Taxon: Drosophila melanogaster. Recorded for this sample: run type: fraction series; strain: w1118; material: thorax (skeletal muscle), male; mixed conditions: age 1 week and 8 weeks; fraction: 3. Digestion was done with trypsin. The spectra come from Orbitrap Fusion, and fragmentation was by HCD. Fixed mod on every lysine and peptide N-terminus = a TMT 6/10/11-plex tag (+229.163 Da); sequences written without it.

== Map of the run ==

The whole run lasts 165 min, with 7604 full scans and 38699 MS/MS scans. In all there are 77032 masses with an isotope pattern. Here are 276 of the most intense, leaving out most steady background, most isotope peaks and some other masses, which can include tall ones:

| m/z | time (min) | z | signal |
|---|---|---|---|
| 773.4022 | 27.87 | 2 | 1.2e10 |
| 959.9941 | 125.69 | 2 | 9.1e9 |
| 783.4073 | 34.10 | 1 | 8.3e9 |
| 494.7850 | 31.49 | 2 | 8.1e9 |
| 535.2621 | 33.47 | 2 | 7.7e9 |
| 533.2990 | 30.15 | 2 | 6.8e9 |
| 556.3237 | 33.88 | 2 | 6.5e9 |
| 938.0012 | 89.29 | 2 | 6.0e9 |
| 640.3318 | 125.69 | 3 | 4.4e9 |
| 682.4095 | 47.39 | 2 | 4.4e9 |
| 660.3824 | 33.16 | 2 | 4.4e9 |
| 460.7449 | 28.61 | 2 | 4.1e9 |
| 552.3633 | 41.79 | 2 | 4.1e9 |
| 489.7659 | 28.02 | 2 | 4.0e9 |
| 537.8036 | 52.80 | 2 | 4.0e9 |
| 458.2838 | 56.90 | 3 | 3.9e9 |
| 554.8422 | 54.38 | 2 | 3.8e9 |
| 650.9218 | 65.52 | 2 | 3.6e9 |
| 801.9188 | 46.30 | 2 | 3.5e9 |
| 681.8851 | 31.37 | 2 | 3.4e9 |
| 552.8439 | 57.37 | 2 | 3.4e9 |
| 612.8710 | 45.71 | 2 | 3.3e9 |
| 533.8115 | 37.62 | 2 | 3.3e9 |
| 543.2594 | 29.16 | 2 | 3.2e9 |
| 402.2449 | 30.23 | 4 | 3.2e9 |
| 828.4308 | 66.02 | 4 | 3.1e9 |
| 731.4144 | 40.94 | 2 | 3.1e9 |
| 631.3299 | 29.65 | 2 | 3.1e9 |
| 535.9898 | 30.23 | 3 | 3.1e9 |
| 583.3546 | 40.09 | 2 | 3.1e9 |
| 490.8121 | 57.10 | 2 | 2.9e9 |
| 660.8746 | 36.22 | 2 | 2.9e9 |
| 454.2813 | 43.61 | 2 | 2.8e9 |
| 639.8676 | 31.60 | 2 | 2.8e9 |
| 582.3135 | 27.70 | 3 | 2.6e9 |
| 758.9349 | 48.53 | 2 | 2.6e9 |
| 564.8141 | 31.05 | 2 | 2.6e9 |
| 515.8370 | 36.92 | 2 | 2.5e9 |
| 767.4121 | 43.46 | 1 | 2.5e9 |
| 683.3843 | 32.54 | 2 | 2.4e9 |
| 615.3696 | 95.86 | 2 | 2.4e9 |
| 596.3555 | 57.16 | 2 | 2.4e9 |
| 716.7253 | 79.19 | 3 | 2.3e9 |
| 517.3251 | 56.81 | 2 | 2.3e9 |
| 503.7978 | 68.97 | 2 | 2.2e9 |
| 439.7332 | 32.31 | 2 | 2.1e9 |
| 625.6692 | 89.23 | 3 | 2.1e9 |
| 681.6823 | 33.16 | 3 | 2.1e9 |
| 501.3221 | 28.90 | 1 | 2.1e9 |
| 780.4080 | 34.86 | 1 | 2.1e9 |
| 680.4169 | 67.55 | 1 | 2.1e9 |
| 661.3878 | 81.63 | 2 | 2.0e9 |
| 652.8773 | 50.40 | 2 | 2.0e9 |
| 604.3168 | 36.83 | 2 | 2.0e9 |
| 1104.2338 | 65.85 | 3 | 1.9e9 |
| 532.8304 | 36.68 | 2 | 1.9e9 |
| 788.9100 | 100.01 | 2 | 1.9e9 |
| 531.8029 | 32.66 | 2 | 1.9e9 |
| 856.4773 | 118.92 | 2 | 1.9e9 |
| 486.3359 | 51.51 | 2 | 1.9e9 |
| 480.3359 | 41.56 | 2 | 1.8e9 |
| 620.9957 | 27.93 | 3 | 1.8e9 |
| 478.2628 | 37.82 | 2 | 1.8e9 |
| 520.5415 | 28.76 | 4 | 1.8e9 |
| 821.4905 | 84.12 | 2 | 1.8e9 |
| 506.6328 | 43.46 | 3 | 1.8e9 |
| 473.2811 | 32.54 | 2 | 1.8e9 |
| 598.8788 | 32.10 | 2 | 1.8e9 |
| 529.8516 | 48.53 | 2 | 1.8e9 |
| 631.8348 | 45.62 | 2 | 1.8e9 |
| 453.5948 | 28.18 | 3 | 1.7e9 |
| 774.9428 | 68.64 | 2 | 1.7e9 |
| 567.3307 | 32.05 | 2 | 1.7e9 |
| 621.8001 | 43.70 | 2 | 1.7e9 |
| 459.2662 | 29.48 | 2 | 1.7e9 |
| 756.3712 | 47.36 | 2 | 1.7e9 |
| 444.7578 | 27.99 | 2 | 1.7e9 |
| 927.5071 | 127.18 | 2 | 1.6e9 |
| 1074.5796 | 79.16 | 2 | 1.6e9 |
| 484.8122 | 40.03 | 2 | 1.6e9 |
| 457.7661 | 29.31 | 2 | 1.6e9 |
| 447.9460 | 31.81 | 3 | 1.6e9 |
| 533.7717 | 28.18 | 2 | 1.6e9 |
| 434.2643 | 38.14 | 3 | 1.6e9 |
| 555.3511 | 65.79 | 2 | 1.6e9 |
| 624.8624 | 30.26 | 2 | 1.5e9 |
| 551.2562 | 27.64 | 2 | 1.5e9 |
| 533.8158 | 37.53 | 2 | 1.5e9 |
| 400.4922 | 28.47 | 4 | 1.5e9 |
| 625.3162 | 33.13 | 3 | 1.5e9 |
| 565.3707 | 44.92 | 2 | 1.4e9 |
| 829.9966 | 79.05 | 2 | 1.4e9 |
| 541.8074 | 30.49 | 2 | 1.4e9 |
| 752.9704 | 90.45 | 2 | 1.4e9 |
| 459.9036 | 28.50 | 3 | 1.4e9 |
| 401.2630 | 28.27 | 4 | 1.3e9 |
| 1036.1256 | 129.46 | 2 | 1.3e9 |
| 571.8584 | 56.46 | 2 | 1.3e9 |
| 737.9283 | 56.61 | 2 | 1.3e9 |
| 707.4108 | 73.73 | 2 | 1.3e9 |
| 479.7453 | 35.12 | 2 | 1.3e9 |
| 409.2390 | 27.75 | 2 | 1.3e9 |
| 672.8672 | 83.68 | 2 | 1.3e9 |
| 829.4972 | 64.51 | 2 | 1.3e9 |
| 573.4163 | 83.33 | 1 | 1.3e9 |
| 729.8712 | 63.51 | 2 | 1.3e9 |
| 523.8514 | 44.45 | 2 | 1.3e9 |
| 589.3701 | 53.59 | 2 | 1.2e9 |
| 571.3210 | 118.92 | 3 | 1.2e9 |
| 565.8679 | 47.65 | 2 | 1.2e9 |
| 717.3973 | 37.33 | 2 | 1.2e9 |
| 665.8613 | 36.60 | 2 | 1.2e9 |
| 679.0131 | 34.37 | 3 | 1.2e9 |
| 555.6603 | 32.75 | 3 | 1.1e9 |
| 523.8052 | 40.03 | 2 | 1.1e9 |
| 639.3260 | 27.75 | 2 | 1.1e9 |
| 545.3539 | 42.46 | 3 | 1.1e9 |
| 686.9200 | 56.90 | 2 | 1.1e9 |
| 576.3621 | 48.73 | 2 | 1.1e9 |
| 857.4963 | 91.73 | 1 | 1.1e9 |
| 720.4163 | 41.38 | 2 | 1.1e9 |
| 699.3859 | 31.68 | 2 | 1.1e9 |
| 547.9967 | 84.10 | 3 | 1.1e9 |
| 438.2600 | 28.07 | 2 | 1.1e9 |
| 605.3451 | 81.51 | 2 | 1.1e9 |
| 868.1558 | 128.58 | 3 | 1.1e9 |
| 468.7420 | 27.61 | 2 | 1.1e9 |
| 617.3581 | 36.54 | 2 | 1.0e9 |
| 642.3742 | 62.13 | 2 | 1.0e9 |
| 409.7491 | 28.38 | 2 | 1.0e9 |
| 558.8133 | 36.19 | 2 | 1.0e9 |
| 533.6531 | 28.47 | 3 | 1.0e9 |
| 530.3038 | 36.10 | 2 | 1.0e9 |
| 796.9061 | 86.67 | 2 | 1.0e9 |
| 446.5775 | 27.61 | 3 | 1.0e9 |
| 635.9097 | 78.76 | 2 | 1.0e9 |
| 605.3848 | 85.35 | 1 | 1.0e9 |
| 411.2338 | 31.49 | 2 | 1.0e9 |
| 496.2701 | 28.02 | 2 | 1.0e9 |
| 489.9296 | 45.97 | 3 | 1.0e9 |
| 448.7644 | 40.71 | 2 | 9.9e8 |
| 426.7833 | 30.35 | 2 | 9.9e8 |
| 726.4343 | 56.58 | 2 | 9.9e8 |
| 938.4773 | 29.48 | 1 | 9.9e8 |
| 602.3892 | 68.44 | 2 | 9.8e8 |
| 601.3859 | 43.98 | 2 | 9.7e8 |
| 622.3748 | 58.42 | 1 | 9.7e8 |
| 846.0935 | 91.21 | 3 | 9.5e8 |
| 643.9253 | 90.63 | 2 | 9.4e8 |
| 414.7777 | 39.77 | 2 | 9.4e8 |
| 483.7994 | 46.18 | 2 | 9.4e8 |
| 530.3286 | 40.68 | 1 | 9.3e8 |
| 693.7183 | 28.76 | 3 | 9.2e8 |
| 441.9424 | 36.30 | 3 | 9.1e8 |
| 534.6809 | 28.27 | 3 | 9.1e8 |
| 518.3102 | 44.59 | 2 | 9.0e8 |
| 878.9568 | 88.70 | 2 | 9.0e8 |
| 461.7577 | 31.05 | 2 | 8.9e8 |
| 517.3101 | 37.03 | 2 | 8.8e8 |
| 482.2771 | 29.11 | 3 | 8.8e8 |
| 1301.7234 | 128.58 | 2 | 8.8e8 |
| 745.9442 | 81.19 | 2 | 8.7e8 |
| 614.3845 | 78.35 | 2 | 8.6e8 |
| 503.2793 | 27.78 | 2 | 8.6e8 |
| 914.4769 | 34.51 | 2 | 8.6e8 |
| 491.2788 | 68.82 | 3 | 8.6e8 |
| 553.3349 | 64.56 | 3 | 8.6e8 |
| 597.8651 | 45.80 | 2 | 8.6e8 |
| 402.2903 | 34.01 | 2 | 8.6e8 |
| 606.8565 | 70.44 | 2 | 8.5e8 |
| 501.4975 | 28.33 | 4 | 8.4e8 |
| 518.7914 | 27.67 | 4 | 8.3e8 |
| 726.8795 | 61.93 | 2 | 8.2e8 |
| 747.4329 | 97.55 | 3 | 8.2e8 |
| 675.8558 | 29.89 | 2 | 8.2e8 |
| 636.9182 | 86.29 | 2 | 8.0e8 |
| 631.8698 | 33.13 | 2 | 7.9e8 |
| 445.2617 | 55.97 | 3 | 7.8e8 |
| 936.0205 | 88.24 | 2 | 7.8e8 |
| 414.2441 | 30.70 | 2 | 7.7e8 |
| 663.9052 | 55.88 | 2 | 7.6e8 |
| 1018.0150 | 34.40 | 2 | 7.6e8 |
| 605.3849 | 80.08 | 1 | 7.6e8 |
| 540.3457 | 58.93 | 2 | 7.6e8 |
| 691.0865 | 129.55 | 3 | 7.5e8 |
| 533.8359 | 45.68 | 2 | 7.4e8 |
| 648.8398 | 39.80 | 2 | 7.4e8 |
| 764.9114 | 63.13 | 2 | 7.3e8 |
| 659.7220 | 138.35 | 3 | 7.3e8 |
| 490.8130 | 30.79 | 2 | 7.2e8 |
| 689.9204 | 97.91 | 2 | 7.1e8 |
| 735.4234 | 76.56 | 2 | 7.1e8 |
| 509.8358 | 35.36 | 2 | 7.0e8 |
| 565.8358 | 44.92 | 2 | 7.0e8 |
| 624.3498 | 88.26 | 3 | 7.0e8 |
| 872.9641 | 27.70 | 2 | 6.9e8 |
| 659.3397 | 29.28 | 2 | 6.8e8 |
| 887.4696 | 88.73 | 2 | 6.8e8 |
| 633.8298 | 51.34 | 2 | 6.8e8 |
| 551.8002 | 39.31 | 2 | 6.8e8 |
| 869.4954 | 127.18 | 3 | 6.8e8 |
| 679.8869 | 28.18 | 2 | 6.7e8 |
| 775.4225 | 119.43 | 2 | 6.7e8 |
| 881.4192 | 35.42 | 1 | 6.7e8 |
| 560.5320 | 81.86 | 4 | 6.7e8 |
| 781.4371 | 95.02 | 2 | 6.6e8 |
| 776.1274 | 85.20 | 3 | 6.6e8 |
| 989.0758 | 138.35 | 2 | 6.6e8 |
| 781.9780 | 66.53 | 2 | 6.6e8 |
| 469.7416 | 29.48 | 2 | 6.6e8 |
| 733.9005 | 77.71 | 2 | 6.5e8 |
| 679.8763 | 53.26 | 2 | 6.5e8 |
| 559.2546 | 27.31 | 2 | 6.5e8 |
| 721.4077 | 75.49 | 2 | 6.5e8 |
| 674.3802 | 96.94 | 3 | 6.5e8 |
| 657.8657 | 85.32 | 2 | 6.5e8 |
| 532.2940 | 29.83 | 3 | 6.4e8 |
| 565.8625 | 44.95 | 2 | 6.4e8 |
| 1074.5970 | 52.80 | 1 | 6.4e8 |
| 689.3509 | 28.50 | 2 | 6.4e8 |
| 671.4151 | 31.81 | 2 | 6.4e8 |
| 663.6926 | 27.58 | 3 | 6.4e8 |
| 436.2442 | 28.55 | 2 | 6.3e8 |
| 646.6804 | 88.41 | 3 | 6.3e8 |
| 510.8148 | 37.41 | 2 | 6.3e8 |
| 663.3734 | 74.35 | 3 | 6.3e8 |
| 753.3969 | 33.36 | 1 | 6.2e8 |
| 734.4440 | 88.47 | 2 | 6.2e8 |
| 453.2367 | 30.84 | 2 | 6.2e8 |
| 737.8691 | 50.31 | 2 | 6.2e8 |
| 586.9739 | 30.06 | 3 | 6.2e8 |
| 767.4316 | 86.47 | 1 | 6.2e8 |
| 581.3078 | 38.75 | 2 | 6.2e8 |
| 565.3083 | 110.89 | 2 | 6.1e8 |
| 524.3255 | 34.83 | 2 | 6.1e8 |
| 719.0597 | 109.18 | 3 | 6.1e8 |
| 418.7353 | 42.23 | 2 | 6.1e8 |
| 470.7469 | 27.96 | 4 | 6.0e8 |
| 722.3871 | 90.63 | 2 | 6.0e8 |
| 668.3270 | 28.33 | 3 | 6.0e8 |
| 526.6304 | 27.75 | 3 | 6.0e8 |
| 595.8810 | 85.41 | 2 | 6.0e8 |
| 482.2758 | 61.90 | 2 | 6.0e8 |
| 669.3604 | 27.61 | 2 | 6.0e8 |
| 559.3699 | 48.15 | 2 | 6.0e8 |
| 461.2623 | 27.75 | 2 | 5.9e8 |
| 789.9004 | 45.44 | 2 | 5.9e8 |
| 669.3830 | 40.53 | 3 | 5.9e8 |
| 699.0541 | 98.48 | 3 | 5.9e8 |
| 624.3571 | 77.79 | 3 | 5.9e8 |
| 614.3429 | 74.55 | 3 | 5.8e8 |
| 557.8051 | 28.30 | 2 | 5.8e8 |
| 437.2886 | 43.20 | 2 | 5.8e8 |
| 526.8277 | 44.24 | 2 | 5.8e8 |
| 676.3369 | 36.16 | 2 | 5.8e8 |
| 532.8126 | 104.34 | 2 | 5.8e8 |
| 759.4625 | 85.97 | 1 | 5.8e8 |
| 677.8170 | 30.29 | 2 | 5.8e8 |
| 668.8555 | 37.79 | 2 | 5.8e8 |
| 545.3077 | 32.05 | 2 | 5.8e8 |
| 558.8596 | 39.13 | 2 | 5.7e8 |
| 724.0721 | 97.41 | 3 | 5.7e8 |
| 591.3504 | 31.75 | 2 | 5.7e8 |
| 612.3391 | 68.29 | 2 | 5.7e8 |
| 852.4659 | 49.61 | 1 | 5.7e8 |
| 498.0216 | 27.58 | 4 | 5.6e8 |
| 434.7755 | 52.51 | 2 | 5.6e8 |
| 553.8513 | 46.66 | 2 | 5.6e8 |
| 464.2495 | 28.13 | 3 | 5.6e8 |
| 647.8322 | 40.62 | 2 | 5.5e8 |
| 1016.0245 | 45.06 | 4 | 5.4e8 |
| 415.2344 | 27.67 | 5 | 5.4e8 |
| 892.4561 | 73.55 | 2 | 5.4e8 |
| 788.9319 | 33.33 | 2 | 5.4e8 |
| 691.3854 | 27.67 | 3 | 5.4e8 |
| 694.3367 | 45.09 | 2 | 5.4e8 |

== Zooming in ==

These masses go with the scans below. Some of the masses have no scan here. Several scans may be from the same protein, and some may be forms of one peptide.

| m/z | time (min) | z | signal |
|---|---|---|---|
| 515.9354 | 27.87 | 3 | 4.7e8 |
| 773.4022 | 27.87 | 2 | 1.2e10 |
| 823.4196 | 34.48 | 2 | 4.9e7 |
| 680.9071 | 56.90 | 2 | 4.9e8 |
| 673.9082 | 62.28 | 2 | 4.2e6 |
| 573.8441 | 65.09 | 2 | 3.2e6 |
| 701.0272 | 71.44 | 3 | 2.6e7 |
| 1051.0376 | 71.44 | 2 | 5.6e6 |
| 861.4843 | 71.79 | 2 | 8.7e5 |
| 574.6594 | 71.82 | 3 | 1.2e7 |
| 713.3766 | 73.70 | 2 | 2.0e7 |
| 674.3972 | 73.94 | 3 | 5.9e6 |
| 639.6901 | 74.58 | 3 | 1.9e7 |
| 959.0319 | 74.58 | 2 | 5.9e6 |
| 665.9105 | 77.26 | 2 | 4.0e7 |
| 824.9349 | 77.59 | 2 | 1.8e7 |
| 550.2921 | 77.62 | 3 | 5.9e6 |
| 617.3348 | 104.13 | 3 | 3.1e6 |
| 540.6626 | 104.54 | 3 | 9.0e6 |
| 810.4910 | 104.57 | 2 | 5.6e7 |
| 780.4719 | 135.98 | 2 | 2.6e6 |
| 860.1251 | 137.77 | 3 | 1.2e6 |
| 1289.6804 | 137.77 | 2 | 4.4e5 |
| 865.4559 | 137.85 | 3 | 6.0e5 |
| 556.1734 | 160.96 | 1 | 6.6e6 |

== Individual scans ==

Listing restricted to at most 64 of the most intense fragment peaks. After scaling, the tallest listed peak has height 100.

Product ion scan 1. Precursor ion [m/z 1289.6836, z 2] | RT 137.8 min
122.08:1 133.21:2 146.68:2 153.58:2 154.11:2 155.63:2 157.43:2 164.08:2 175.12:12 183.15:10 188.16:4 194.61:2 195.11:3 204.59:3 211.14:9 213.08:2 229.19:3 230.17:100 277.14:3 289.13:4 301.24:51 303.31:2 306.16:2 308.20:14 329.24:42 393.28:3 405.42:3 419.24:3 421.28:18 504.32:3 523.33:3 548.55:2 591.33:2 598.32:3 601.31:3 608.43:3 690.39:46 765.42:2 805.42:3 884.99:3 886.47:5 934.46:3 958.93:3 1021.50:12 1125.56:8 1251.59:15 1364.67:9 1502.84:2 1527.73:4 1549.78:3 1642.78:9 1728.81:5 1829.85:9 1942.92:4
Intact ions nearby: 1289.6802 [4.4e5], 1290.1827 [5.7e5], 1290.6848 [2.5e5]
Assignments: y1 175.12, int. PI-CO 183.15, int. PP 195.11, int. PI 211.14, tag ion 230.17, y2-NH3 289.13, a1 301.24, y2 306.16, int. PPI 308.20, b1 329.24, y3 419.24, int. PPIL 421.28, y5 591.33, y6 690.39, y7 805.42, y8 934.46, y9 1021.50, y20(2+) 1125.56, y11 1251.59, y12 1364.67, y13 1527.73, y15 1728.81, y16 1829.85, y17 1942.92
Best candidate: VPPILTSNYLTESEDVATLMR
Reliability: high, 99%

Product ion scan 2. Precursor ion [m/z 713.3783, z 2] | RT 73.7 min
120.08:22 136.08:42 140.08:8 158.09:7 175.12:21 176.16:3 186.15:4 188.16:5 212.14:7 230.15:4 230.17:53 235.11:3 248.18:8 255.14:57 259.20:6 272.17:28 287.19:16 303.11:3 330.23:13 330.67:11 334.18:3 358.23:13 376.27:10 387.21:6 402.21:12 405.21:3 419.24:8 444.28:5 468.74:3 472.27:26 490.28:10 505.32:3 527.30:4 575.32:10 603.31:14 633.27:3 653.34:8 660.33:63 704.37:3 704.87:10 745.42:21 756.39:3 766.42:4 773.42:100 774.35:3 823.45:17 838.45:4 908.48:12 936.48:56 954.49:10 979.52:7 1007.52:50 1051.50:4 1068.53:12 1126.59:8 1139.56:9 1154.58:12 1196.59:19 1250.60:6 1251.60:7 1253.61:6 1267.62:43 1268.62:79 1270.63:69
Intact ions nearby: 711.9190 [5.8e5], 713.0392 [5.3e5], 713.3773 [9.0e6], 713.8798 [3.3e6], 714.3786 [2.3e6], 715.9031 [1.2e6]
Assignments: immonium F 120.08, immonium Y 136.08, y1-NH3 158.09, y1 175.12, tag ion 230.17, int. YA 235.11, y2-NH3 255.14, a1 259.20, y2 272.17, b1 287.19, int. NMG 303.11, a2 330.23, int. GLY 334.18, b2 358.23, y3-NH3 402.21, int. GLYA 405.21, y3 419.24, a3 444.28, b3 472.27, y4 490.28, a4 575.32, b4 603.31, y5 653.34, b5 660.33, precursor-H2O(2+) 704.37, precursor-NH3(2+) 704.87, a6 745.42, b6-NH3 756.39, y6 766.42, b6 773.42, y7 823.45, a7 908.48, b7 936.48, y8 954.49, a8 979.52, b8 1007.52, y9-NH3 1051.50, y9 1068.53, a9 1126.59, y10 1139.56, b9 1154.58
Best candidate: GANMGLYAFPR
Reliability: high, 99%

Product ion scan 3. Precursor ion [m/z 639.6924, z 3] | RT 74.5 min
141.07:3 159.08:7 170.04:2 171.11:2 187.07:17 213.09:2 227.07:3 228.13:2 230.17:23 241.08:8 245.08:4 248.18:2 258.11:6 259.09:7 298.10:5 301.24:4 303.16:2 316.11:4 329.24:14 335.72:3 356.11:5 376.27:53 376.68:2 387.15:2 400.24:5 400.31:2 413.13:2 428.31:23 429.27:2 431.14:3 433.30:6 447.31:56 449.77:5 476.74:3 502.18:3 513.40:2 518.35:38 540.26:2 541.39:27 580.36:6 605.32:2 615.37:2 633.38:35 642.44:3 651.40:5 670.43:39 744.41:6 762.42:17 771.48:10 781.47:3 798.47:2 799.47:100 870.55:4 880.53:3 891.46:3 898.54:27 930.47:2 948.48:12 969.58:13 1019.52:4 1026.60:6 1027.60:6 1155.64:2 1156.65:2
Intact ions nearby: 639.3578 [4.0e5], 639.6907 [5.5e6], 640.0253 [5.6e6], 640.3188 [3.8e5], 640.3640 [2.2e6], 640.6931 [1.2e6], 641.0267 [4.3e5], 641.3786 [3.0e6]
Assignments: int. GE-CO 159.08, int. VA 171.11, int. GE 187.07, int. ED-H2O 227.07, int. VAG 228.13, tag ion 230.17, int. EE-H2O 241.08, int. ED 245.08, int. AGE 258.11, int. EE 259.09, int. GEE-H2O 298.10, a1 301.24, int. GEE 316.11, b1 329.24, y1 376.27, int. AGEE 387.15, a2 400.31, b2 428.31, int. GEED 431.14, y2 447.31, a3 513.40, y3 518.35, b3 541.39, y4-H2O 615.37, y4 633.38, a4 642.44, b4 670.43, y5-H2O 744.41, y5 762.42, a5 771.48, b5-H2O 781.47, b5 799.47, a6 870.55, b6-H2O 880.53, y6 891.46, b6 898.54, y7-H2O 930.47, y7 948.48, b7 969.58, y8 1019.52, b8 1026.60, b8 M+1 1027.60, b9 1155.64, b9 M+1 1156.65
Best candidate: VVIEEVAGEEDAAK
Reliability: high, 99%

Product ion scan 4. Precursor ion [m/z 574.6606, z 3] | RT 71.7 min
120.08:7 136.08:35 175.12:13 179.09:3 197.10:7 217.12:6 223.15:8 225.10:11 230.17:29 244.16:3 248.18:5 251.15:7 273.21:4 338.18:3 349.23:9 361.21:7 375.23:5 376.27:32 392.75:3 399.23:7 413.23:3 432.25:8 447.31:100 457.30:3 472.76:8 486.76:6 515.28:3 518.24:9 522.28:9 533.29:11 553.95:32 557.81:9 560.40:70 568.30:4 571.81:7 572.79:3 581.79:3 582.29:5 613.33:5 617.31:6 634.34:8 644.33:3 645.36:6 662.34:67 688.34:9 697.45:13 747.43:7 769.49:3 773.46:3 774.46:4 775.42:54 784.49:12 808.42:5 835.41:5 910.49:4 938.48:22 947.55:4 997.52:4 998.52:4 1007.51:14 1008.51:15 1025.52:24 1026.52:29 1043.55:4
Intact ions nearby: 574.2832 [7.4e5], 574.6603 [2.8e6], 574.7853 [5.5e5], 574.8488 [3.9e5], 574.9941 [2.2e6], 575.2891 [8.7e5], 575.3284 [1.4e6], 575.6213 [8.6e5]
Assignments: immonium Y 136.08, int. SH-CO 197.10, int. HL-CO 223.15, int. SH 225.10, tag ion 230.17, int. HL 251.15, int. SHL 338.18, y4(2+) 349.23, b1 361.21, y1 376.27, y5(2+) 392.75, b2 432.25, y2 447.31, b3-H2O 515.28, b3 533.29, y3 560.40, b8-H2O(2+) 572.79, b8(2+) 581.79, a4 634.34, b4-H2O 644.33, b4 662.34, y4 697.45, a5 747.43, b5 775.42, y5 784.49, a6 910.49, b6 938.48, y6 947.55, a7 997.52, a7 M+1 998.52, b7-H2O 1007.51, b7-H2O M+1 1008.51, b7 1025.52, b7 M+1 1026.52
Best candidate: MATELYSHLAK
Reliability: high, 99%

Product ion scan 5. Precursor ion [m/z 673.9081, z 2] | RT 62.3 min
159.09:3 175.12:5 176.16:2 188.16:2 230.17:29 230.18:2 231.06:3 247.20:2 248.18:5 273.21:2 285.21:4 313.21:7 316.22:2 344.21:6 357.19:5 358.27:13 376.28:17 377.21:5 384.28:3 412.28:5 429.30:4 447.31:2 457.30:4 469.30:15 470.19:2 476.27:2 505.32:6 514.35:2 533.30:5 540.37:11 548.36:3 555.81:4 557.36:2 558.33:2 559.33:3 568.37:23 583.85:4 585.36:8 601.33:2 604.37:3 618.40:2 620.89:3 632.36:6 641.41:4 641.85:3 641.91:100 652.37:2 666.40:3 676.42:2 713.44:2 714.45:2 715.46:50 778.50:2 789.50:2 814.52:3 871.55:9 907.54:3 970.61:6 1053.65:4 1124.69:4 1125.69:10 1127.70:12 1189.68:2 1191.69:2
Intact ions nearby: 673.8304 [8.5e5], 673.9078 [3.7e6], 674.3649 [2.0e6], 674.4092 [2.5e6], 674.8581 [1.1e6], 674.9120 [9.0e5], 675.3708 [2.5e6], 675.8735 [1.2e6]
Assignments: tag ion 230.17, y1-H2O 358.27, y1 376.28, b1 377.21, b2-CH4SO 412.28, b3-CH4SO 469.30, b2 476.27, y2 505.32, b3 533.30, b4-CH4SO 568.37, a4 604.37, y3 618.40, b4 632.36, precursor-CH4SO(2+) 641.91, y4 715.46, b6-CH4SO 778.50, y5 814.52, y6 871.55, b7-CH4SO 907.54, y7 970.61
Best candidate: M(ox)VGVPLEK
Reliability: high, 99%

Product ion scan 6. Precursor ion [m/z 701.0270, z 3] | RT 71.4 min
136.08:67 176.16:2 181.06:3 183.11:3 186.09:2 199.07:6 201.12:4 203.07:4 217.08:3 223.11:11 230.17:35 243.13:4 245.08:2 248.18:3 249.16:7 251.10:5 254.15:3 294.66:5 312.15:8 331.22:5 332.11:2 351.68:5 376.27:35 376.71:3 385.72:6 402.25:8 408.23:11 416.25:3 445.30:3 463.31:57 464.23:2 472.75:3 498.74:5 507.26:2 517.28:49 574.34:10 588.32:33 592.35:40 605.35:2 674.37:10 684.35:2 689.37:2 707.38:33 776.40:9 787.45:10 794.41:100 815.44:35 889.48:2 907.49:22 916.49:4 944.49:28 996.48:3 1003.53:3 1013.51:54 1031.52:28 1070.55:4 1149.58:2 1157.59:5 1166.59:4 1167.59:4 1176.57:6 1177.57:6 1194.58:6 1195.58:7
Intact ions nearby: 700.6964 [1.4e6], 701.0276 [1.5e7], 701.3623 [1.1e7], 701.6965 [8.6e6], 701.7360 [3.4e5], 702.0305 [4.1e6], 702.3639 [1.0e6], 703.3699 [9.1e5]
Assignments: immonium Y 136.08, int. IS-H2O 183.11, int. AN 186.09, int. ES-H2O 199.07, int. IS 201.12, int. SD 203.07, int. ES 217.08, int. SY-CO 223.11, tag ion 230.17, int. LE 243.13, int. DE 245.08, int. SY 251.10, b1 331.22, int. SDE 332.11, y1 376.27, b2 402.25, y2-H2O 445.30, y2 463.31, b3 517.28, y3-H2O 574.34, b4 588.32, y3 592.35, b5-H2O 684.35, y4-H2O 689.37, y4 707.38, y5-H2O 776.40, a6 787.45, y5 794.41, b6 815.44, y6-H2O 889.48, y6 907.49, a7 916.49, b7 944.49, a8 1003.53, b8-H2O 1013.51, b8 1031.52, y7 1070.55, y8 1157.59, a9 1166.59, a9 M+1 1167.59, b9-H2O 1176.57, b9-H2O M+1 1177.57, b9 1194.58, b9 M+1 1195.58
Best candidate: TADANLESYISDESK
Reliability: high, 99%

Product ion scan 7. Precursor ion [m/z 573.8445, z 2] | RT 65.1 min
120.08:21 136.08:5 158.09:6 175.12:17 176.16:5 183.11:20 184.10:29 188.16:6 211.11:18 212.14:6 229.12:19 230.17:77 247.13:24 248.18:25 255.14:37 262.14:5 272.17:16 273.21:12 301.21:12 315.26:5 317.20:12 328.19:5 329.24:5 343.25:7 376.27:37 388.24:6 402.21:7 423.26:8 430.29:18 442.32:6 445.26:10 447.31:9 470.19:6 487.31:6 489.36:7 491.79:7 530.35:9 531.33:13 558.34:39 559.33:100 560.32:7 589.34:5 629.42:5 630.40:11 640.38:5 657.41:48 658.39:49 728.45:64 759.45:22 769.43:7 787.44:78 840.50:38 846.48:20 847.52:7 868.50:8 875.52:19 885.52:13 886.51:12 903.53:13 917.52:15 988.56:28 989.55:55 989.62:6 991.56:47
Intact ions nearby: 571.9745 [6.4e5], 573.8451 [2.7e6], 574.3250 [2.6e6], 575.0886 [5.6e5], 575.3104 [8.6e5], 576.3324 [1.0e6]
Assignments: immonium F 120.08, y1-NH3 158.09, y1 175.12, tag ion 230.17, y2-NH3 255.14, y2 272.17, a1 273.21, b1 301.21, b2 388.24, y3-NH3 402.21, b3 445.26, a4 530.35, b4 558.34, y5 589.34, a5 629.42, b5 657.41, b6 728.45, y7 759.45, y8 846.48, a7 847.52, b7 875.52
Best candidate: ASGLVAFPR
Reliability: high, 99%

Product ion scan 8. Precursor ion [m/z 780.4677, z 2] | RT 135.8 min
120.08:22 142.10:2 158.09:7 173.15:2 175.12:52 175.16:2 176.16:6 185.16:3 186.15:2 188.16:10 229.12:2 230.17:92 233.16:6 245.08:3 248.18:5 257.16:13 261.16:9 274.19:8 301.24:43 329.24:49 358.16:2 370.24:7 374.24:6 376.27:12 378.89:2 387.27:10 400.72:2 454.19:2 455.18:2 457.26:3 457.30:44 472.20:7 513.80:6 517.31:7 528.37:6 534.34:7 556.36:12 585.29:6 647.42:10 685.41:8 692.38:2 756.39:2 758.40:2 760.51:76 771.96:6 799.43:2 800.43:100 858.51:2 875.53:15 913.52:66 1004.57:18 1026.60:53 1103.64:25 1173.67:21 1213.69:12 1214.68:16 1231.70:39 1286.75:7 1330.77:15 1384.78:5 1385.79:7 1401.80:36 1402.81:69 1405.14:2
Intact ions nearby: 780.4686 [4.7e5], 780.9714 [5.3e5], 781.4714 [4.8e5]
Assignments: immonium F 120.08, y1-NH3 158.09, y1 175.12, int. VE 229.12, tag ion 230.17, int. IF-CO 233.16, int. ED 245.08, y2-NH3 257.16, int. IF 261.16, y2 274.19, a1 301.24, b1 329.24, int. EDI 358.16, y3-NH3 370.24, int. IIF 374.24, y3 387.27, b2 457.30, int. QVED 472.20, y4-NH3 517.31, a3 528.37, y4 534.34, b3 556.36, y5 647.42, b4 685.41, y6 760.51, precursor-NH3(2+) 771.96, b5 800.43, y7-NH3 858.51, y7 875.53, b6 913.52, y8 1004.57, b7 1026.60, y9 1103.64, b8 1173.67, y10-H2O 1213.69, y10-NH3 1214.68, y10 1231.70, b9 1286.75
Best candidate: VQVEDIIFLVR
Reliability: high, 99%

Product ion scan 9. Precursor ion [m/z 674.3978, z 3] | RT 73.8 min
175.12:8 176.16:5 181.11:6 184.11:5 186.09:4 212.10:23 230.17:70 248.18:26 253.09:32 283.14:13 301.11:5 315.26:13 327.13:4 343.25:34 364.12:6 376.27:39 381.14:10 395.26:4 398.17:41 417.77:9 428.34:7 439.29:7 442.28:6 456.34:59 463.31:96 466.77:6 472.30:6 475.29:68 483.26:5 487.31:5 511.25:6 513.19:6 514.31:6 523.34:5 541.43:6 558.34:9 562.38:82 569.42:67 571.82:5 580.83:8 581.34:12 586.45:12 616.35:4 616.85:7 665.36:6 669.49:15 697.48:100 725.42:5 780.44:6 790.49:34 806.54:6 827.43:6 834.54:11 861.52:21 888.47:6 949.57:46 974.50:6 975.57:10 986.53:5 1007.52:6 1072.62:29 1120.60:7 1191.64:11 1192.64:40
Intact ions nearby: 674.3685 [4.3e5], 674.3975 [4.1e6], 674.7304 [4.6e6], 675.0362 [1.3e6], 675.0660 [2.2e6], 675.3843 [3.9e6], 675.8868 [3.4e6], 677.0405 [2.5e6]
Assignments: int. PN-CO 184.11, int. NA 186.09, int. PN 212.10, tag ion 230.17, int. HD 253.09, int. PNA 283.14, int. NAD 301.11, a1 315.26, int. DPN 327.13, b1 343.25, y1 376.27, int. DPNA 398.17, b5(2+) 417.77, a2 428.34, b2 456.34, y2 463.31, b6-NH3(2+) 466.77, b6(2+) 475.29, int. PNADI 511.25, a3 541.43, y3 562.38, b3 569.42, b8-H2O(2+) 571.82, b8(2+) 580.83, b8(2+) M+1 581.34, b9(2+) 616.35, b10-NH3(2+) 665.36, a4 669.49, b4 697.48, y5 790.49, a5 806.54, b5 834.54, y6 861.52, b6 949.57, y7 975.57, y8 1072.62
Best candidate: LLLQHDPNADIVSK
Reliability: high, 99%

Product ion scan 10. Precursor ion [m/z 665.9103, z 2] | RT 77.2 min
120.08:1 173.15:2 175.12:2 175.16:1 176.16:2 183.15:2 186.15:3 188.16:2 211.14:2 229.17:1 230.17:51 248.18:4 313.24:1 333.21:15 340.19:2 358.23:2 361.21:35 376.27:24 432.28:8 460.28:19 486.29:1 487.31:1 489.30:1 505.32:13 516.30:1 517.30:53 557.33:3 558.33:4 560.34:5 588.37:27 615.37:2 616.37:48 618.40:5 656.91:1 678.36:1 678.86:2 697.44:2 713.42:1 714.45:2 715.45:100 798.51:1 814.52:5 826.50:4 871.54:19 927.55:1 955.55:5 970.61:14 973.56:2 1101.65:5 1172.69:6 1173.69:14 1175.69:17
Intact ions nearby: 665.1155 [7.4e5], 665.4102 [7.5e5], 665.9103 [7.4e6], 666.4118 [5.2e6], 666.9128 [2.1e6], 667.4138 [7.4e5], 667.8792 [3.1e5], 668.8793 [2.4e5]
Compared with scan 5, this peptide measures about 16.00 Da lighter. The peaks in common include scan 5's y1, y2, y3, y4, y5, y6 and y7. Moved by the same mass: scan 5's b1 to 361.21, b2 to 460.28, b3 to 517.30, b4 to 616.37.
Assignments: int. PL-CO 183.15, int. PL 211.14, tag ion 230.17, a1 333.21, int. PLE 340.19, y4(2+) 358.23, b1 361.21, y1 376.27, a2 432.28, b2 460.28, y2-H2O 487.31, a3 489.30, y2 505.32, b3 517.30, a4 588.37, b4 616.37, y3 618.40, precursor-H2O(2+) 656.91, y4-H2O 697.44, b5 713.42, y4 715.45, a6 798.51, y5 814.52, b6 826.50, y6 871.54, a7 927.55, b7 955.55, y7 970.61
Best candidate: MVGVPLEK
Reliability: high, 99%

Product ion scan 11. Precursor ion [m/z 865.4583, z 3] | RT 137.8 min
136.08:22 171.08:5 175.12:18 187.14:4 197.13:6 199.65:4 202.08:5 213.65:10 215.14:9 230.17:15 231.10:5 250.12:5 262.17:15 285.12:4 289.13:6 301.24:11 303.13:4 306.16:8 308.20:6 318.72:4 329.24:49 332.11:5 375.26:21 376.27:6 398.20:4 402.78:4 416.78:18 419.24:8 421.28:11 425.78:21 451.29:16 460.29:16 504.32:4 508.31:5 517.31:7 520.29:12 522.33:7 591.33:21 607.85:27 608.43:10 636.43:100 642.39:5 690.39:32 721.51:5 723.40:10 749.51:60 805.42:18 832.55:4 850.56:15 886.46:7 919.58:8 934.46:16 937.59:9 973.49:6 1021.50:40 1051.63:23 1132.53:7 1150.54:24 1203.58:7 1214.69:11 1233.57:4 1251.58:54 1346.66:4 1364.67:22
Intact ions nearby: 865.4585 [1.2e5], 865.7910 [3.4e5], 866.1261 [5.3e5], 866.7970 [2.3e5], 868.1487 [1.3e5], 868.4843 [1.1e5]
Relative to scan 1, this peptide measures about 16.00 Da heavier. The peaks in common include scan 1's y3, y5, y6, y7, y8, y9, y11 and y12.
Assignments: immonium Y 136.08, y1 175.12, int. LT-CO 187.14, int. LT-H2O 197.13, int. SN 202.08, int. LT 215.14, tag ion 230.17, int. TE 231.10, int. TSN-H2O 285.12, y2-NH3 289.13, a1 301.24, int. TSN 303.13, y2 306.16, b1 329.24, int. SED 332.11, y3 419.24, y4 520.29, y5 591.33, y6 690.39, y7 805.42, y8 934.46, y9 1021.50, y10-H2O 1132.53, y10 1150.54, y11-H2O 1233.57, y11 1251.58, y12-H2O 1346.66, y12 1364.67
Best candidate: VPP(ox)ILTSNYLTESEDVATLMR
Reliability: low, 60%
Not ruled out: VP(ox)PILTSNYLTESEDVATLMR (very low, 30%); VPPILTSNYLTESEDVATLM(ox)R (very low, 10%)
The peaks do not settle the modification site.

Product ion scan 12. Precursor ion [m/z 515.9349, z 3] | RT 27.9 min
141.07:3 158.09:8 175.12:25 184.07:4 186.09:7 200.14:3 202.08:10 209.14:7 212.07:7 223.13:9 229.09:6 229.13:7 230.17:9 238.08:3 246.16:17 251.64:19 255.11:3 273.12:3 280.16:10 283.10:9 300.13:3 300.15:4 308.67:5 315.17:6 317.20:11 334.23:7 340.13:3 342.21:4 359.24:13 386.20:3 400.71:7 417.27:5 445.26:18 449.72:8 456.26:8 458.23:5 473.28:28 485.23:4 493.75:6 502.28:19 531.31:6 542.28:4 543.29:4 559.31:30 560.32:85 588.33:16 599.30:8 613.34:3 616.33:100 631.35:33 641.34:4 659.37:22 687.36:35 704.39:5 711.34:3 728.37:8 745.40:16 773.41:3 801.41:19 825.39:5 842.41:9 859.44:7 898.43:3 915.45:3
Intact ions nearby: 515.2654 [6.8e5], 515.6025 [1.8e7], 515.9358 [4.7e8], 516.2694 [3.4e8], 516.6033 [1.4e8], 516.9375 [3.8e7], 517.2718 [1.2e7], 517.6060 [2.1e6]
Assignments: y1-NH3 158.09, y1 175.12, int. SN-H2O 184.07, int. QG 186.09, int. SN 202.08, int. NN 229.09, y2-NH3 229.13, tag ion 230.17, y2 246.16, int. NAS-H2O 255.11, int. NAS 273.12, int. ANN 300.13, int. SNL 315.17, b1 317.20, y3-NH3 342.21, y3 359.24, int. ASNL 386.20, a2 417.27, b2 445.26, y4-NH3 456.26, y4 473.28, b3 502.28, a4 531.31, b4-NH3 542.28, y5-NH3 543.29, b4 559.31, y5 560.32, a5 588.33, b5-NH3 599.30, y6-H2O 613.34, b5 616.33, y6 631.35, a6 659.37, b6 687.36, y7-NH3 728.37, y7 745.40, a7 773.41, b7 801.41, y8-NH3 842.41, y8 859.44, b8-NH3 898.43, b8 915.45
Best candidate: SQGGGANNASNLAR
Reliability: high, 99%

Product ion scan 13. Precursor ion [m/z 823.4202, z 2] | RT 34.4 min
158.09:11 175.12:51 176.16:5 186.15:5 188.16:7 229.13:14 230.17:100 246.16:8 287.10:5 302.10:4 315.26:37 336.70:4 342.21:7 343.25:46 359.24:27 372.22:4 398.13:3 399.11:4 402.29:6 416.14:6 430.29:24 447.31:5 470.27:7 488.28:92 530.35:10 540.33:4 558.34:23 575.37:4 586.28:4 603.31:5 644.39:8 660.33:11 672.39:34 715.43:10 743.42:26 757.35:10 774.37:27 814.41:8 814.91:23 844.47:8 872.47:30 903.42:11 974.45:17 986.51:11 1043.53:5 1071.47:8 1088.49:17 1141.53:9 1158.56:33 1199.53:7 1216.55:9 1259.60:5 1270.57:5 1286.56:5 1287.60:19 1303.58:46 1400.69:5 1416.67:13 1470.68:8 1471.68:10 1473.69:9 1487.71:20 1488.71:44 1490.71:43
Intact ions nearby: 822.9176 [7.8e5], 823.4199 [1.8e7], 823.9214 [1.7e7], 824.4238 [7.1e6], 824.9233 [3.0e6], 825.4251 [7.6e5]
Assignments: y1-NH3 158.09, y1 175.12, y2-NH3 229.13, tag ion 230.17, y2 246.16, int. NGD 287.10, int. GDE 302.10, a1 315.26, y3-NH3 342.21, b1 343.25, y3 359.24, a2 402.29, int. ENGD 416.14, b2 430.29, y4-H2O 470.27, y4 488.28, a3 530.35, b3-H2O 540.33, b3 558.34, y5-NH3 586.28, y5 603.31, a4 644.39, y6 660.33, b4 672.39, a5 715.43, b5 743.42, y7-NH3 757.35, y7 774.37, precursor-H2O(2+) 814.41, precursor-NH3(2+) 814.91, a6 844.47, b6 872.47, y8 903.42, y9 974.45, b7 986.51, b8 1043.53, y10-NH3 1071.47, y10 1088.49, b9-NH3 1141.53, b9 1158.56, y11-NH3 1199.53, y11 1216.55, a10 1259.60, b10-NH3 1270.57, y12-NH3 1286.56, b10 1287.60, y12 1303.58, b11 1400.69
Best candidate: LSQNAENGDELAR
Reliability: high, 99%

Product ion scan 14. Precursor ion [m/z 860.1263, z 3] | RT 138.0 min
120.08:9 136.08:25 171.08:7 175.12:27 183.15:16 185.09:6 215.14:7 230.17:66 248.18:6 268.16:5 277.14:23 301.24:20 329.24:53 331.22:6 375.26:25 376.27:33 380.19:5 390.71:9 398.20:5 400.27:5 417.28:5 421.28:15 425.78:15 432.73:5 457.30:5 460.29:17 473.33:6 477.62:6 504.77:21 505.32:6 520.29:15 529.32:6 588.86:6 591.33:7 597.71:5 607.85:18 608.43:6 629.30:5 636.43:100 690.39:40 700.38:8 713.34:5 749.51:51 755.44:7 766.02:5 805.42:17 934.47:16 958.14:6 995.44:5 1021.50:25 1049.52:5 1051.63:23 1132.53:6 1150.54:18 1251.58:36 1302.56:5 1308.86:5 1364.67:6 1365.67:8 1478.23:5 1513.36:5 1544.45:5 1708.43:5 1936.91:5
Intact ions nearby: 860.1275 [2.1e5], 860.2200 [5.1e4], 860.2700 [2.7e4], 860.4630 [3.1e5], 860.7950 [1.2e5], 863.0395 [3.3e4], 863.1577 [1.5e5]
Same neutral mass as scan 1, in a different charge state and at about the same time. Shared peaks include that scan's y1, y5, y6, y7, y8, y9, y11 and y12.
Assignments: immonium Y 136.08, y1 175.12, int. LT 215.14, tag ion 230.17, a1 301.24, b1 329.24, int. PPIL 421.28, y4 520.29, y5 591.33, a4 608.43, b4 636.43, y6 690.39, b5 749.51, y7 805.42, y8 934.47, y9 1021.50, b8 1051.63, y10-H2O 1132.53, y10 1150.54, y11 1251.58, y12 1364.67, y12 M+1 1365.67
Best candidate: VPPILTSNYLTESEDVATLMR
Reliability: high, 99%

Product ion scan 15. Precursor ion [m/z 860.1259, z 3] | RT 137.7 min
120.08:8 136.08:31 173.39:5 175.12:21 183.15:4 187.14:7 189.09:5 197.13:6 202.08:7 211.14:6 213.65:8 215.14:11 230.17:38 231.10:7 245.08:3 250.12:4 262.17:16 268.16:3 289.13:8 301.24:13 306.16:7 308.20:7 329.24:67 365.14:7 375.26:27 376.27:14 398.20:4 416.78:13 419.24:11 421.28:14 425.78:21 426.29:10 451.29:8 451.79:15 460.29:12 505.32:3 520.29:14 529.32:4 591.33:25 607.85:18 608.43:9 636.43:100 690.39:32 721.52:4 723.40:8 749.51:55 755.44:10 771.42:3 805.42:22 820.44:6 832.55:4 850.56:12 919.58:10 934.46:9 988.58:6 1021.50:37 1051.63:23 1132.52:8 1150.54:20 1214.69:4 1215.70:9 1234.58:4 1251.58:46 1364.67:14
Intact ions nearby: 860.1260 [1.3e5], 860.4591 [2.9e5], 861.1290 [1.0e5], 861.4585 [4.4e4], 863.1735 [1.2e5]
Same precursor as scan 14 and at about the same time. Shared peaks include scan 14's y5, y6, y7, y8, y9, y10, y11 and y12.
Assignments: immonium Y 136.08, y1 175.12, int. PI-CO 183.15, int. LT-CO 187.14, int. TS 189.09, int. LT-H2O 197.13, int. SN 202.08, int. PI 211.14, int. LT 215.14, tag ion 230.17, int. TE 231.10, int. ED 245.08, y2-NH3 289.13, a1 301.24, y2 306.16, int. PPI 308.20, b1 329.24, int. SNY 365.14, y3 419.24, int. PPIL 421.28, b2 426.29, y4 520.29, y5 591.33, a4 608.43, b4 636.43, y6 690.39, a5 721.52, b5 749.51, y7 805.42, b6-H2O 832.55, b6 850.56, b7-H2O 919.58, y8 934.46, y9 1021.50, b8 1051.63, y10-H2O 1132.52, y10 1150.54, b9 1214.69, y11 1251.58, y12 1364.67
Best candidate: VPPILTSNYLTESEDVATLMR
Reliability: high, 99%

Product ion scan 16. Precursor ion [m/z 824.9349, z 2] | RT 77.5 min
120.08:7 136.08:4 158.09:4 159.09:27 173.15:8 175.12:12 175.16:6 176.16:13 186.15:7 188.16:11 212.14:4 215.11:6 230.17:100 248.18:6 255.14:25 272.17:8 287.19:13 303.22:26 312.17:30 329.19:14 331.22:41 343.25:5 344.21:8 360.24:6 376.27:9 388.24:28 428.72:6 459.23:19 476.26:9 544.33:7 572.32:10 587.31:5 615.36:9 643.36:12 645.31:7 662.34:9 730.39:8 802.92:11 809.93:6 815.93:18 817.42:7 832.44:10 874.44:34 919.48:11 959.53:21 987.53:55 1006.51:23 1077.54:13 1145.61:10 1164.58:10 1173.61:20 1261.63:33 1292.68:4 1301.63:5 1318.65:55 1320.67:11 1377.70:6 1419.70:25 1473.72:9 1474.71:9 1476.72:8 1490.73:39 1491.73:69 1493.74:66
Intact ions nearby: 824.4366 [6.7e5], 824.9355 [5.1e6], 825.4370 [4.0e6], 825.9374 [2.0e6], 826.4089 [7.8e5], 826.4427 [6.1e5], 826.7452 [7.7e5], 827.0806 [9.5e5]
Assignments: immonium F 120.08, y1-NH3 158.09, immonium W 159.09, y1 175.12, tag ion 230.17, y2-NH3 255.14, y2 272.17, a1 303.22, y3-NH3 312.17, y3 329.19, b1 331.22, a2 360.24, b2 388.24, y4-NH3 459.23, y4 476.26, a4 544.33, b4 572.32, a5 615.36, b5 643.36, y5-NH3 645.31, y5 662.34, b6 730.39, precursor-H2O(2+) 815.93, b7 817.42, y7 832.44, b8 874.44, y8 919.48, a9 959.53, b9 987.53, y9 1006.51, y10 1077.54, a10 1145.61, y11 1164.58, b10 1173.61, y12 1261.63, a11 1292.68, y13-NH3 1301.63, y13 1318.65, b11 1320.67, b12 1377.70
Best candidate: TGPSASSGLWFGPR
Reliability: high, 99%

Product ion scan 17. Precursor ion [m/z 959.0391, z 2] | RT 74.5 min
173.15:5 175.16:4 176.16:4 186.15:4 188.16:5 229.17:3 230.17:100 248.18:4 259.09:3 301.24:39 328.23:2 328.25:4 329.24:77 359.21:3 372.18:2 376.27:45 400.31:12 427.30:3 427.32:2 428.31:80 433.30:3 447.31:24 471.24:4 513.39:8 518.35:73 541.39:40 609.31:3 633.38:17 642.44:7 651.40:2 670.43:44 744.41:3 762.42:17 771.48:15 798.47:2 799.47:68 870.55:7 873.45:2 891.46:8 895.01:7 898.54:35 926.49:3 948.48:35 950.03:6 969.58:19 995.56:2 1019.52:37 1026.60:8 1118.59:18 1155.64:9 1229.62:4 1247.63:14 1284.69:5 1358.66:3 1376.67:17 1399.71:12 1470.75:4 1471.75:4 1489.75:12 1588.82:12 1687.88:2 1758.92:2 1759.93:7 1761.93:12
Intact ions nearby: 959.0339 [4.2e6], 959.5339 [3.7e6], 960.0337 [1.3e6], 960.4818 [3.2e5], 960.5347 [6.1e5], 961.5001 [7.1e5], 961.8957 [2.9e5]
Same neutral mass as scan 3, at another charge and at about the same time. Recurring here: scan 3's y1, y2, y3, y4, y5, y6, y7 and y8.
Assignments: tag ion 230.17, int. EE 259.09, a1 301.24, b1 329.24, int. IEE 372.18, y1 376.27, a2 400.31, b2 428.31, y2 447.31, int. VIEE 471.24, a3 513.39, y3 518.35, b3 541.39, y4 633.38, a4 642.44, b4 670.43, y5-H2O 744.41, y5 762.42, a5 771.48, b5 799.47, a6 870.55, y6-H2O 873.45, y6 891.46, b6 898.54, y7 948.48, precursor-H2O(2+) 950.03, b7 969.58, y8 1019.52, b8 1026.60, y9 1118.59, b9 1155.64, y10-H2O 1229.62, y10 1247.63, b10 1284.69, y11-H2O 1358.66, y11 1376.67, b11 1399.71, b12 1470.75, y12-H2O 1471.75, y12 1489.75, y13 1588.82
Best candidate: VVIEEVAGEEDAAK
Reliability: fairly high, 90%

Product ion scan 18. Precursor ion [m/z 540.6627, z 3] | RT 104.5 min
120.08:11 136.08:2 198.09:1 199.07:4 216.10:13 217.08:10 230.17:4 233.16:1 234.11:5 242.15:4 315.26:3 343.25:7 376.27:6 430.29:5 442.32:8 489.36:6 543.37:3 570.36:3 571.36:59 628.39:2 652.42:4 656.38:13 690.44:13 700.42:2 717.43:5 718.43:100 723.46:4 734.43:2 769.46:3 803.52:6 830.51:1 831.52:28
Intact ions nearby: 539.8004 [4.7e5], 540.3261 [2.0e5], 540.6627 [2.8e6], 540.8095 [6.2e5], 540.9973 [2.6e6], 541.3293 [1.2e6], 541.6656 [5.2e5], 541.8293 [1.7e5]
Assignments: immonium Y 136.08, tag ion 230.17, y1 376.27, b2 430.29, y2 489.36, a4 628.39, y3 652.42, b4 656.38, y4 723.46, b5 769.46
Best candidate: SLPELQAYLK
Reliability: fairly high, 90%

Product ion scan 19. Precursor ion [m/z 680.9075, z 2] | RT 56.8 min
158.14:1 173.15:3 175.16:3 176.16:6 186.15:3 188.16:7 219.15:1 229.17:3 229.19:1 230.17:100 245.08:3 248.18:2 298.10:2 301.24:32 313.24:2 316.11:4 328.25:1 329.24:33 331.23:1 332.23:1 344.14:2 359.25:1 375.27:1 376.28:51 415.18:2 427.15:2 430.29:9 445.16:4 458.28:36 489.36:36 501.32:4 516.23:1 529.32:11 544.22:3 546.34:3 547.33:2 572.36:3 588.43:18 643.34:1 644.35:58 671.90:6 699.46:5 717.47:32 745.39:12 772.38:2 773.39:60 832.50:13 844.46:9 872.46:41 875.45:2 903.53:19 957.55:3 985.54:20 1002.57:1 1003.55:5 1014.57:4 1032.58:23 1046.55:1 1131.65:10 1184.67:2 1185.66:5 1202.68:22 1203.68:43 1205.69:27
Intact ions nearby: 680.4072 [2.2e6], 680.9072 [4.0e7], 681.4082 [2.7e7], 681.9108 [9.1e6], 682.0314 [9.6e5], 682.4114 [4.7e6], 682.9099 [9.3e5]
Assignments: tag ion 230.17, int. DE 245.08, int. EAD-H2O 298.10, a1 301.24, int. EAD 316.11, b1 329.24, int. DEV 344.14, y1-NH3 359.25, y1 376.28, int. ADEV 415.18, a2 430.29, int. EADE 445.16, b2 458.28, y2 489.36, a3 501.32, b3 529.32, y3 588.43, b4 644.35, precursor-H2O(2+) 671.90, y4-H2O 699.46, y4 717.47, a5 745.39, b5 773.39, y5 832.50, a6 844.46, b6 872.46, y6 903.53, a7 957.55, b7 985.54, y7-H2O 1014.57, y7 1032.58
Best candidate: VEADEVLK
Reliability: high, 99%

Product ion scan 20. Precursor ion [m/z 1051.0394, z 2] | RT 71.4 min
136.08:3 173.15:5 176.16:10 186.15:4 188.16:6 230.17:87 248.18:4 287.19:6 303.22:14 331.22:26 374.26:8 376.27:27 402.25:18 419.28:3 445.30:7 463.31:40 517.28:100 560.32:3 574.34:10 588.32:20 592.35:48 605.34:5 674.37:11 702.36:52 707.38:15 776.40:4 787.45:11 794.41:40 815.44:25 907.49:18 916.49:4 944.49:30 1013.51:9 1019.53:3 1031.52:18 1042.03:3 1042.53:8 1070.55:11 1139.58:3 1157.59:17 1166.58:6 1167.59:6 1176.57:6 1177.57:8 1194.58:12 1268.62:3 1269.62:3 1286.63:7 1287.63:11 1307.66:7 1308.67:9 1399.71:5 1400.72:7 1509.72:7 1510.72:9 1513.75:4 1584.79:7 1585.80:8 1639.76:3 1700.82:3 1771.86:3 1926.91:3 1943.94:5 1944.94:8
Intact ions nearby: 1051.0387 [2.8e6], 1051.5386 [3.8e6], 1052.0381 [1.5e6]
Same neutral mass as scan 6, in a different charge state and at about the same time. Shared peaks include scan 6's y1, y2, y3, y4, y5, y6, y7 and y8.
Assignments: immonium Y 136.08, tag ion 230.17, a1 303.22, b1 331.22, a2 374.26, y1 376.27, b2 402.25, y2-H2O 445.30, y2 463.31, b3 517.28, a4 560.32, y3-H2O 574.34, b4 588.32, y3 592.35, a5 674.37, b5 702.36, y4 707.38, y5-H2O 776.40, a6 787.45, y5 794.41, b6 815.44, y6 907.49, a7 916.49, b7 944.49, b8-H2O 1013.51, b8 1031.52, precursor-H2O(2+) 1042.03, precursor-NH3(2+) 1042.53, y7 1070.55, y8-H2O 1139.58, y8 1157.59, a9 1166.58, a9 M+1 1167.59, b9-H2O 1176.57, b9-H2O M+1 1177.57, b9 1194.58, y9-H2O 1268.62, y9-H2O M+1 1269.62, y9 1286.63, y9 M+1 1287.63, b10 1307.66, b10 M+1 1308.67, y10 1399.71, y10 M+1 1400.72, b12 1509.72, b12 M+1 1510.72, y11 1513.75, y12 1584.79, y12 M+1 1585.80
Best candidate: TADANLESYISDESK
Reliability: high, 99%

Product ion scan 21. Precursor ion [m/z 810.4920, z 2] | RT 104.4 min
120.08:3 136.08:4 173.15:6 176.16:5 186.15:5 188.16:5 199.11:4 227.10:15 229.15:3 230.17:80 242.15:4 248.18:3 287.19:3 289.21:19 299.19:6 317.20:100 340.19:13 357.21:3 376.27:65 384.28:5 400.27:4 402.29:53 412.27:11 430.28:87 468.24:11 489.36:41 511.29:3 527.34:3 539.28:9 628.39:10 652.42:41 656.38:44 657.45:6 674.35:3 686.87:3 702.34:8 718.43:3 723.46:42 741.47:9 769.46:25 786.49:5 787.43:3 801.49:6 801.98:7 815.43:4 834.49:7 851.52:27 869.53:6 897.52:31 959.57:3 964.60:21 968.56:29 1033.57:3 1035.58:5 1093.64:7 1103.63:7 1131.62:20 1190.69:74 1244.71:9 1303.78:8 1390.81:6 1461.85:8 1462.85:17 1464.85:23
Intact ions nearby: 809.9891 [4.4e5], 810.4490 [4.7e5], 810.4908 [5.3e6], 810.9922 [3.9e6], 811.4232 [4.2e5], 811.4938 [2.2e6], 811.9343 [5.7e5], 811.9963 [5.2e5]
The same neutral mass as scan 18, at another charge and at about the same time. Shared peaks include that scan's b2, b4, b5, y1, y2, y3 and y4.
Assignments: immonium Y 136.08, int. PE-CO 199.11, int. PE 227.10, tag ion 230.17, int. LQ 242.15, a1 289.21, b1 317.20, int. LPE 340.19, y1 376.27, a2 402.29, b2-H2O 412.27, b2 430.28, int. PELQ 468.24, y2 489.36, b3 527.34, int. PELQA 539.28, a4 628.39, y3 652.42, b4 656.38, int. PELQAY 702.34, y4 723.46, a5 741.47, b5 769.46, precursor-H2O(2+) 801.49, precursor-NH3(2+) 801.98, y5-NH3 834.49, y5 851.52, a6 869.53, b6 897.52, y6 964.60, b7 968.56, y7 1093.64, a8 1103.63, b8 1131.62, y8 1190.69, b9 1244.71, y9 1303.78
Best candidate: SLPELQAYLK
Reliability: high, 99%

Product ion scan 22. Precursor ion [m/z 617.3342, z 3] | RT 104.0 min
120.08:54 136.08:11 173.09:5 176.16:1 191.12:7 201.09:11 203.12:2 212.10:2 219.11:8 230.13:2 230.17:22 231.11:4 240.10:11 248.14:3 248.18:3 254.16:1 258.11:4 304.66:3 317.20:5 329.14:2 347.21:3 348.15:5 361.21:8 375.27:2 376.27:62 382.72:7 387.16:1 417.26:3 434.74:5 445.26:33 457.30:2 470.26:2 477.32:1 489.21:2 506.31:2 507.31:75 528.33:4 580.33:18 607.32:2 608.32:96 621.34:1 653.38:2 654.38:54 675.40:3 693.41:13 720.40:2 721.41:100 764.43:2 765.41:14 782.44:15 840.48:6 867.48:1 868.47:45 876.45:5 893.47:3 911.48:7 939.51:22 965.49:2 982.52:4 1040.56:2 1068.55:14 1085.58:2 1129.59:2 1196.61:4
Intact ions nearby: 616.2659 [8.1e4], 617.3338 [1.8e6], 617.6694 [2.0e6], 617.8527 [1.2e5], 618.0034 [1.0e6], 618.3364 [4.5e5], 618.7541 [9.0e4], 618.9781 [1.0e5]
Assignments: immonium F 120.08, immonium Y 136.08, int. AE-CO 173.09, int. FA-CO 191.12, int. AE 201.09, int. FA 219.11, tag ion 230.17, int. EQ-H2O 240.10, y2(2+) 254.16, int. EQ 258.11, b1 317.20, int. AEQ 329.14, int. FAE 348.15, y1 376.27, a2 417.26, b2 445.26, y2 507.31, a3 580.33, b3 608.32, y3 654.38, a4 693.41, b4 721.41, y4-H2O 764.43, y4-NH3 765.41, y4 782.44, a5 840.48, b5 868.47, y5-H2O 893.47, y5 911.48, b6 939.51, y6-NH3 965.49, y6 982.52, a7 1040.56, b7 1068.55, y7 1129.59, b8 1196.61
Best candidate: SQYIFAEQFMK
Reliability: high, 99%

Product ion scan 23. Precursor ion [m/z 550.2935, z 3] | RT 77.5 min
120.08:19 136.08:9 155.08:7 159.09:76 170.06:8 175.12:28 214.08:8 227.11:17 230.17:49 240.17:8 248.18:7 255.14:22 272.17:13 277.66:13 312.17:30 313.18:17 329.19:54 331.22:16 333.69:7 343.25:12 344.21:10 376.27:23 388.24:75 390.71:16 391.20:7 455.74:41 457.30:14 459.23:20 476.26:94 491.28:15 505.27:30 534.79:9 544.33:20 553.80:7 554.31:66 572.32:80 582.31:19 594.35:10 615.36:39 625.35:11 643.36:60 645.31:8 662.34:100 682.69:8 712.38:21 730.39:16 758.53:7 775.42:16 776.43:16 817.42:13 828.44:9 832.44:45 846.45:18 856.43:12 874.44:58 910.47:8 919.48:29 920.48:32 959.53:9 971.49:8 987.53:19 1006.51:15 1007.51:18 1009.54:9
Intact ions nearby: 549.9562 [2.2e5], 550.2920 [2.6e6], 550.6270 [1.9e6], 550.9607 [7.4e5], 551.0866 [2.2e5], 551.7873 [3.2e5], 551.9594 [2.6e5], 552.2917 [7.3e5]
The same neutral mass as scan 16, at another charge and at about the same time. The peaks in common include that scan's y1, y2, y3, y4, y5, y7, y8 and y9.
Assignments: immonium F 120.08, int. GP 155.08, immonium W 159.09, y1 175.12, tag ion 230.17, y2-NH3 255.14, y2 272.17, y3-NH3 312.17, y3 329.19, b1 331.22, b2 388.24, a3 457.30, y4-NH3 459.23, y4 476.26, a4 544.33, b4-H2O 554.31, b4 572.32, a5 615.36, b5-H2O 625.35, b5 643.36, y5-NH3 645.31, y5 662.34, b6-H2O 712.38, b6 730.39, y6 775.42, y6 M+1 776.43, b7 817.42, y7 832.44, a8 846.45, b8-H2O 856.43, b8 874.44, y8 919.48, y8 M+1 920.48, a9 959.53, b9 987.53, y9 1006.51, y9 M+1 1007.51
Best candidate: TGPSASSGLWFGPR
Reliability: high, 99%

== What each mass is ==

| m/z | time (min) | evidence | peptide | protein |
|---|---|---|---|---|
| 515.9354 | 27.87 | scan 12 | SQGGGANNASNLAR | UQCR-C1 |
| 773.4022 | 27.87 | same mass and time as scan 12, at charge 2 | SQGGGANNASNLAR | UQCR-C1 |
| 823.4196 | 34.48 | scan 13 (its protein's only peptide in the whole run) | LSQNAENGDELAR | Nagk (rests on one peptide) |
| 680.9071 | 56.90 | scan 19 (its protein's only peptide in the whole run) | VEADEVLK | Nt5c (rests on one peptide) |
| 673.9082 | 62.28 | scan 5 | M(ox)VGVPLEK | prtp |
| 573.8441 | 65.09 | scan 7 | ASGLVAFPR | Capa |
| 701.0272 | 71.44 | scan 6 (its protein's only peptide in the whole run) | TADANLESYISDESK | IP12379p (Q29QT8) (rests on one peptide) |
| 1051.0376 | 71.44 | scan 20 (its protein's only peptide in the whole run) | TADANLESYISDESK | IP12379p (Q29QT8) (rests on one peptide) |
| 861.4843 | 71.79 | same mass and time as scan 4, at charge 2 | MATELYSHLAK | Ank |
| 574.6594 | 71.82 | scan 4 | MATELYSHLAK | Ank |
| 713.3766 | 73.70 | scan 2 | GANMGLYAFPR | Capa |
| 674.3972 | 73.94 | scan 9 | LLLQHDPNADIVSK | Ank |
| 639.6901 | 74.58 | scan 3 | VVIEEVAGEEDAAK | prtp |
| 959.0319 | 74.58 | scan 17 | VVIEEVAGEEDAAK | prtp |
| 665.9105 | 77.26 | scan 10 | MVGVPLEK | prtp |
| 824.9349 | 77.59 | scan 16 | TGPSASSGLWFGPR | Capa |
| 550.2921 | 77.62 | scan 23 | TGPSASSGLWFGPR | Capa |
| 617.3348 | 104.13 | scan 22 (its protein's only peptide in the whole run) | SQYIFAEQFMK | Ugt35A1 (rests on one peptide) |
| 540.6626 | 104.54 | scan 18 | SLPELQAYLK | prtp |
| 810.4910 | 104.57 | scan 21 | SLPELQAYLK | prtp |
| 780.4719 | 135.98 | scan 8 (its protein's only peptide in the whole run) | VQVEDIIFLVR | Taf13 (rests on one peptide) |
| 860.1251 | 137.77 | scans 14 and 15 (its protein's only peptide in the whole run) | VPPILTSNYLTESEDVATLMR | FI24119p1 (T1W1X8) (rests on one peptide) |
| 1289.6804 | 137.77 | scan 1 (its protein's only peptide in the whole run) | VPPILTSNYLTESEDVATLMR | FI24119p1 (T1W1X8) (rests on one peptide) |
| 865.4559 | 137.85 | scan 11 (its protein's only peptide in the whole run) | VPP(ox)ILTSNYLTESEDVATLMR (site uncertain) | FI24119p1 (T1W1X8) (rests on one peptide) |
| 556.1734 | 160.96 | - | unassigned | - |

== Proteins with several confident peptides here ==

- Scans 2, 7, 16 and 23: 3 peptides of Cardio acceleratory peptide 2b (Capa, Q9NIP6). These scans cover residues 31-41, 83-91 and 116-129 of its 151 residues.
- Scans 3, 5, 10, 17, 18 and 21: 3 peptides of Thioredoxin domain-containing protein 5 homolog (prtp, Q9VYV3). These scans cover residues 270-277, 287-300 and 399-408 of its 416 residues.
- Scans 4 and 9: 2 peptides of Ankyrin (Ank, Q24241). These scans cover residues 219-232 and 1239-1249 of its 1549 residues.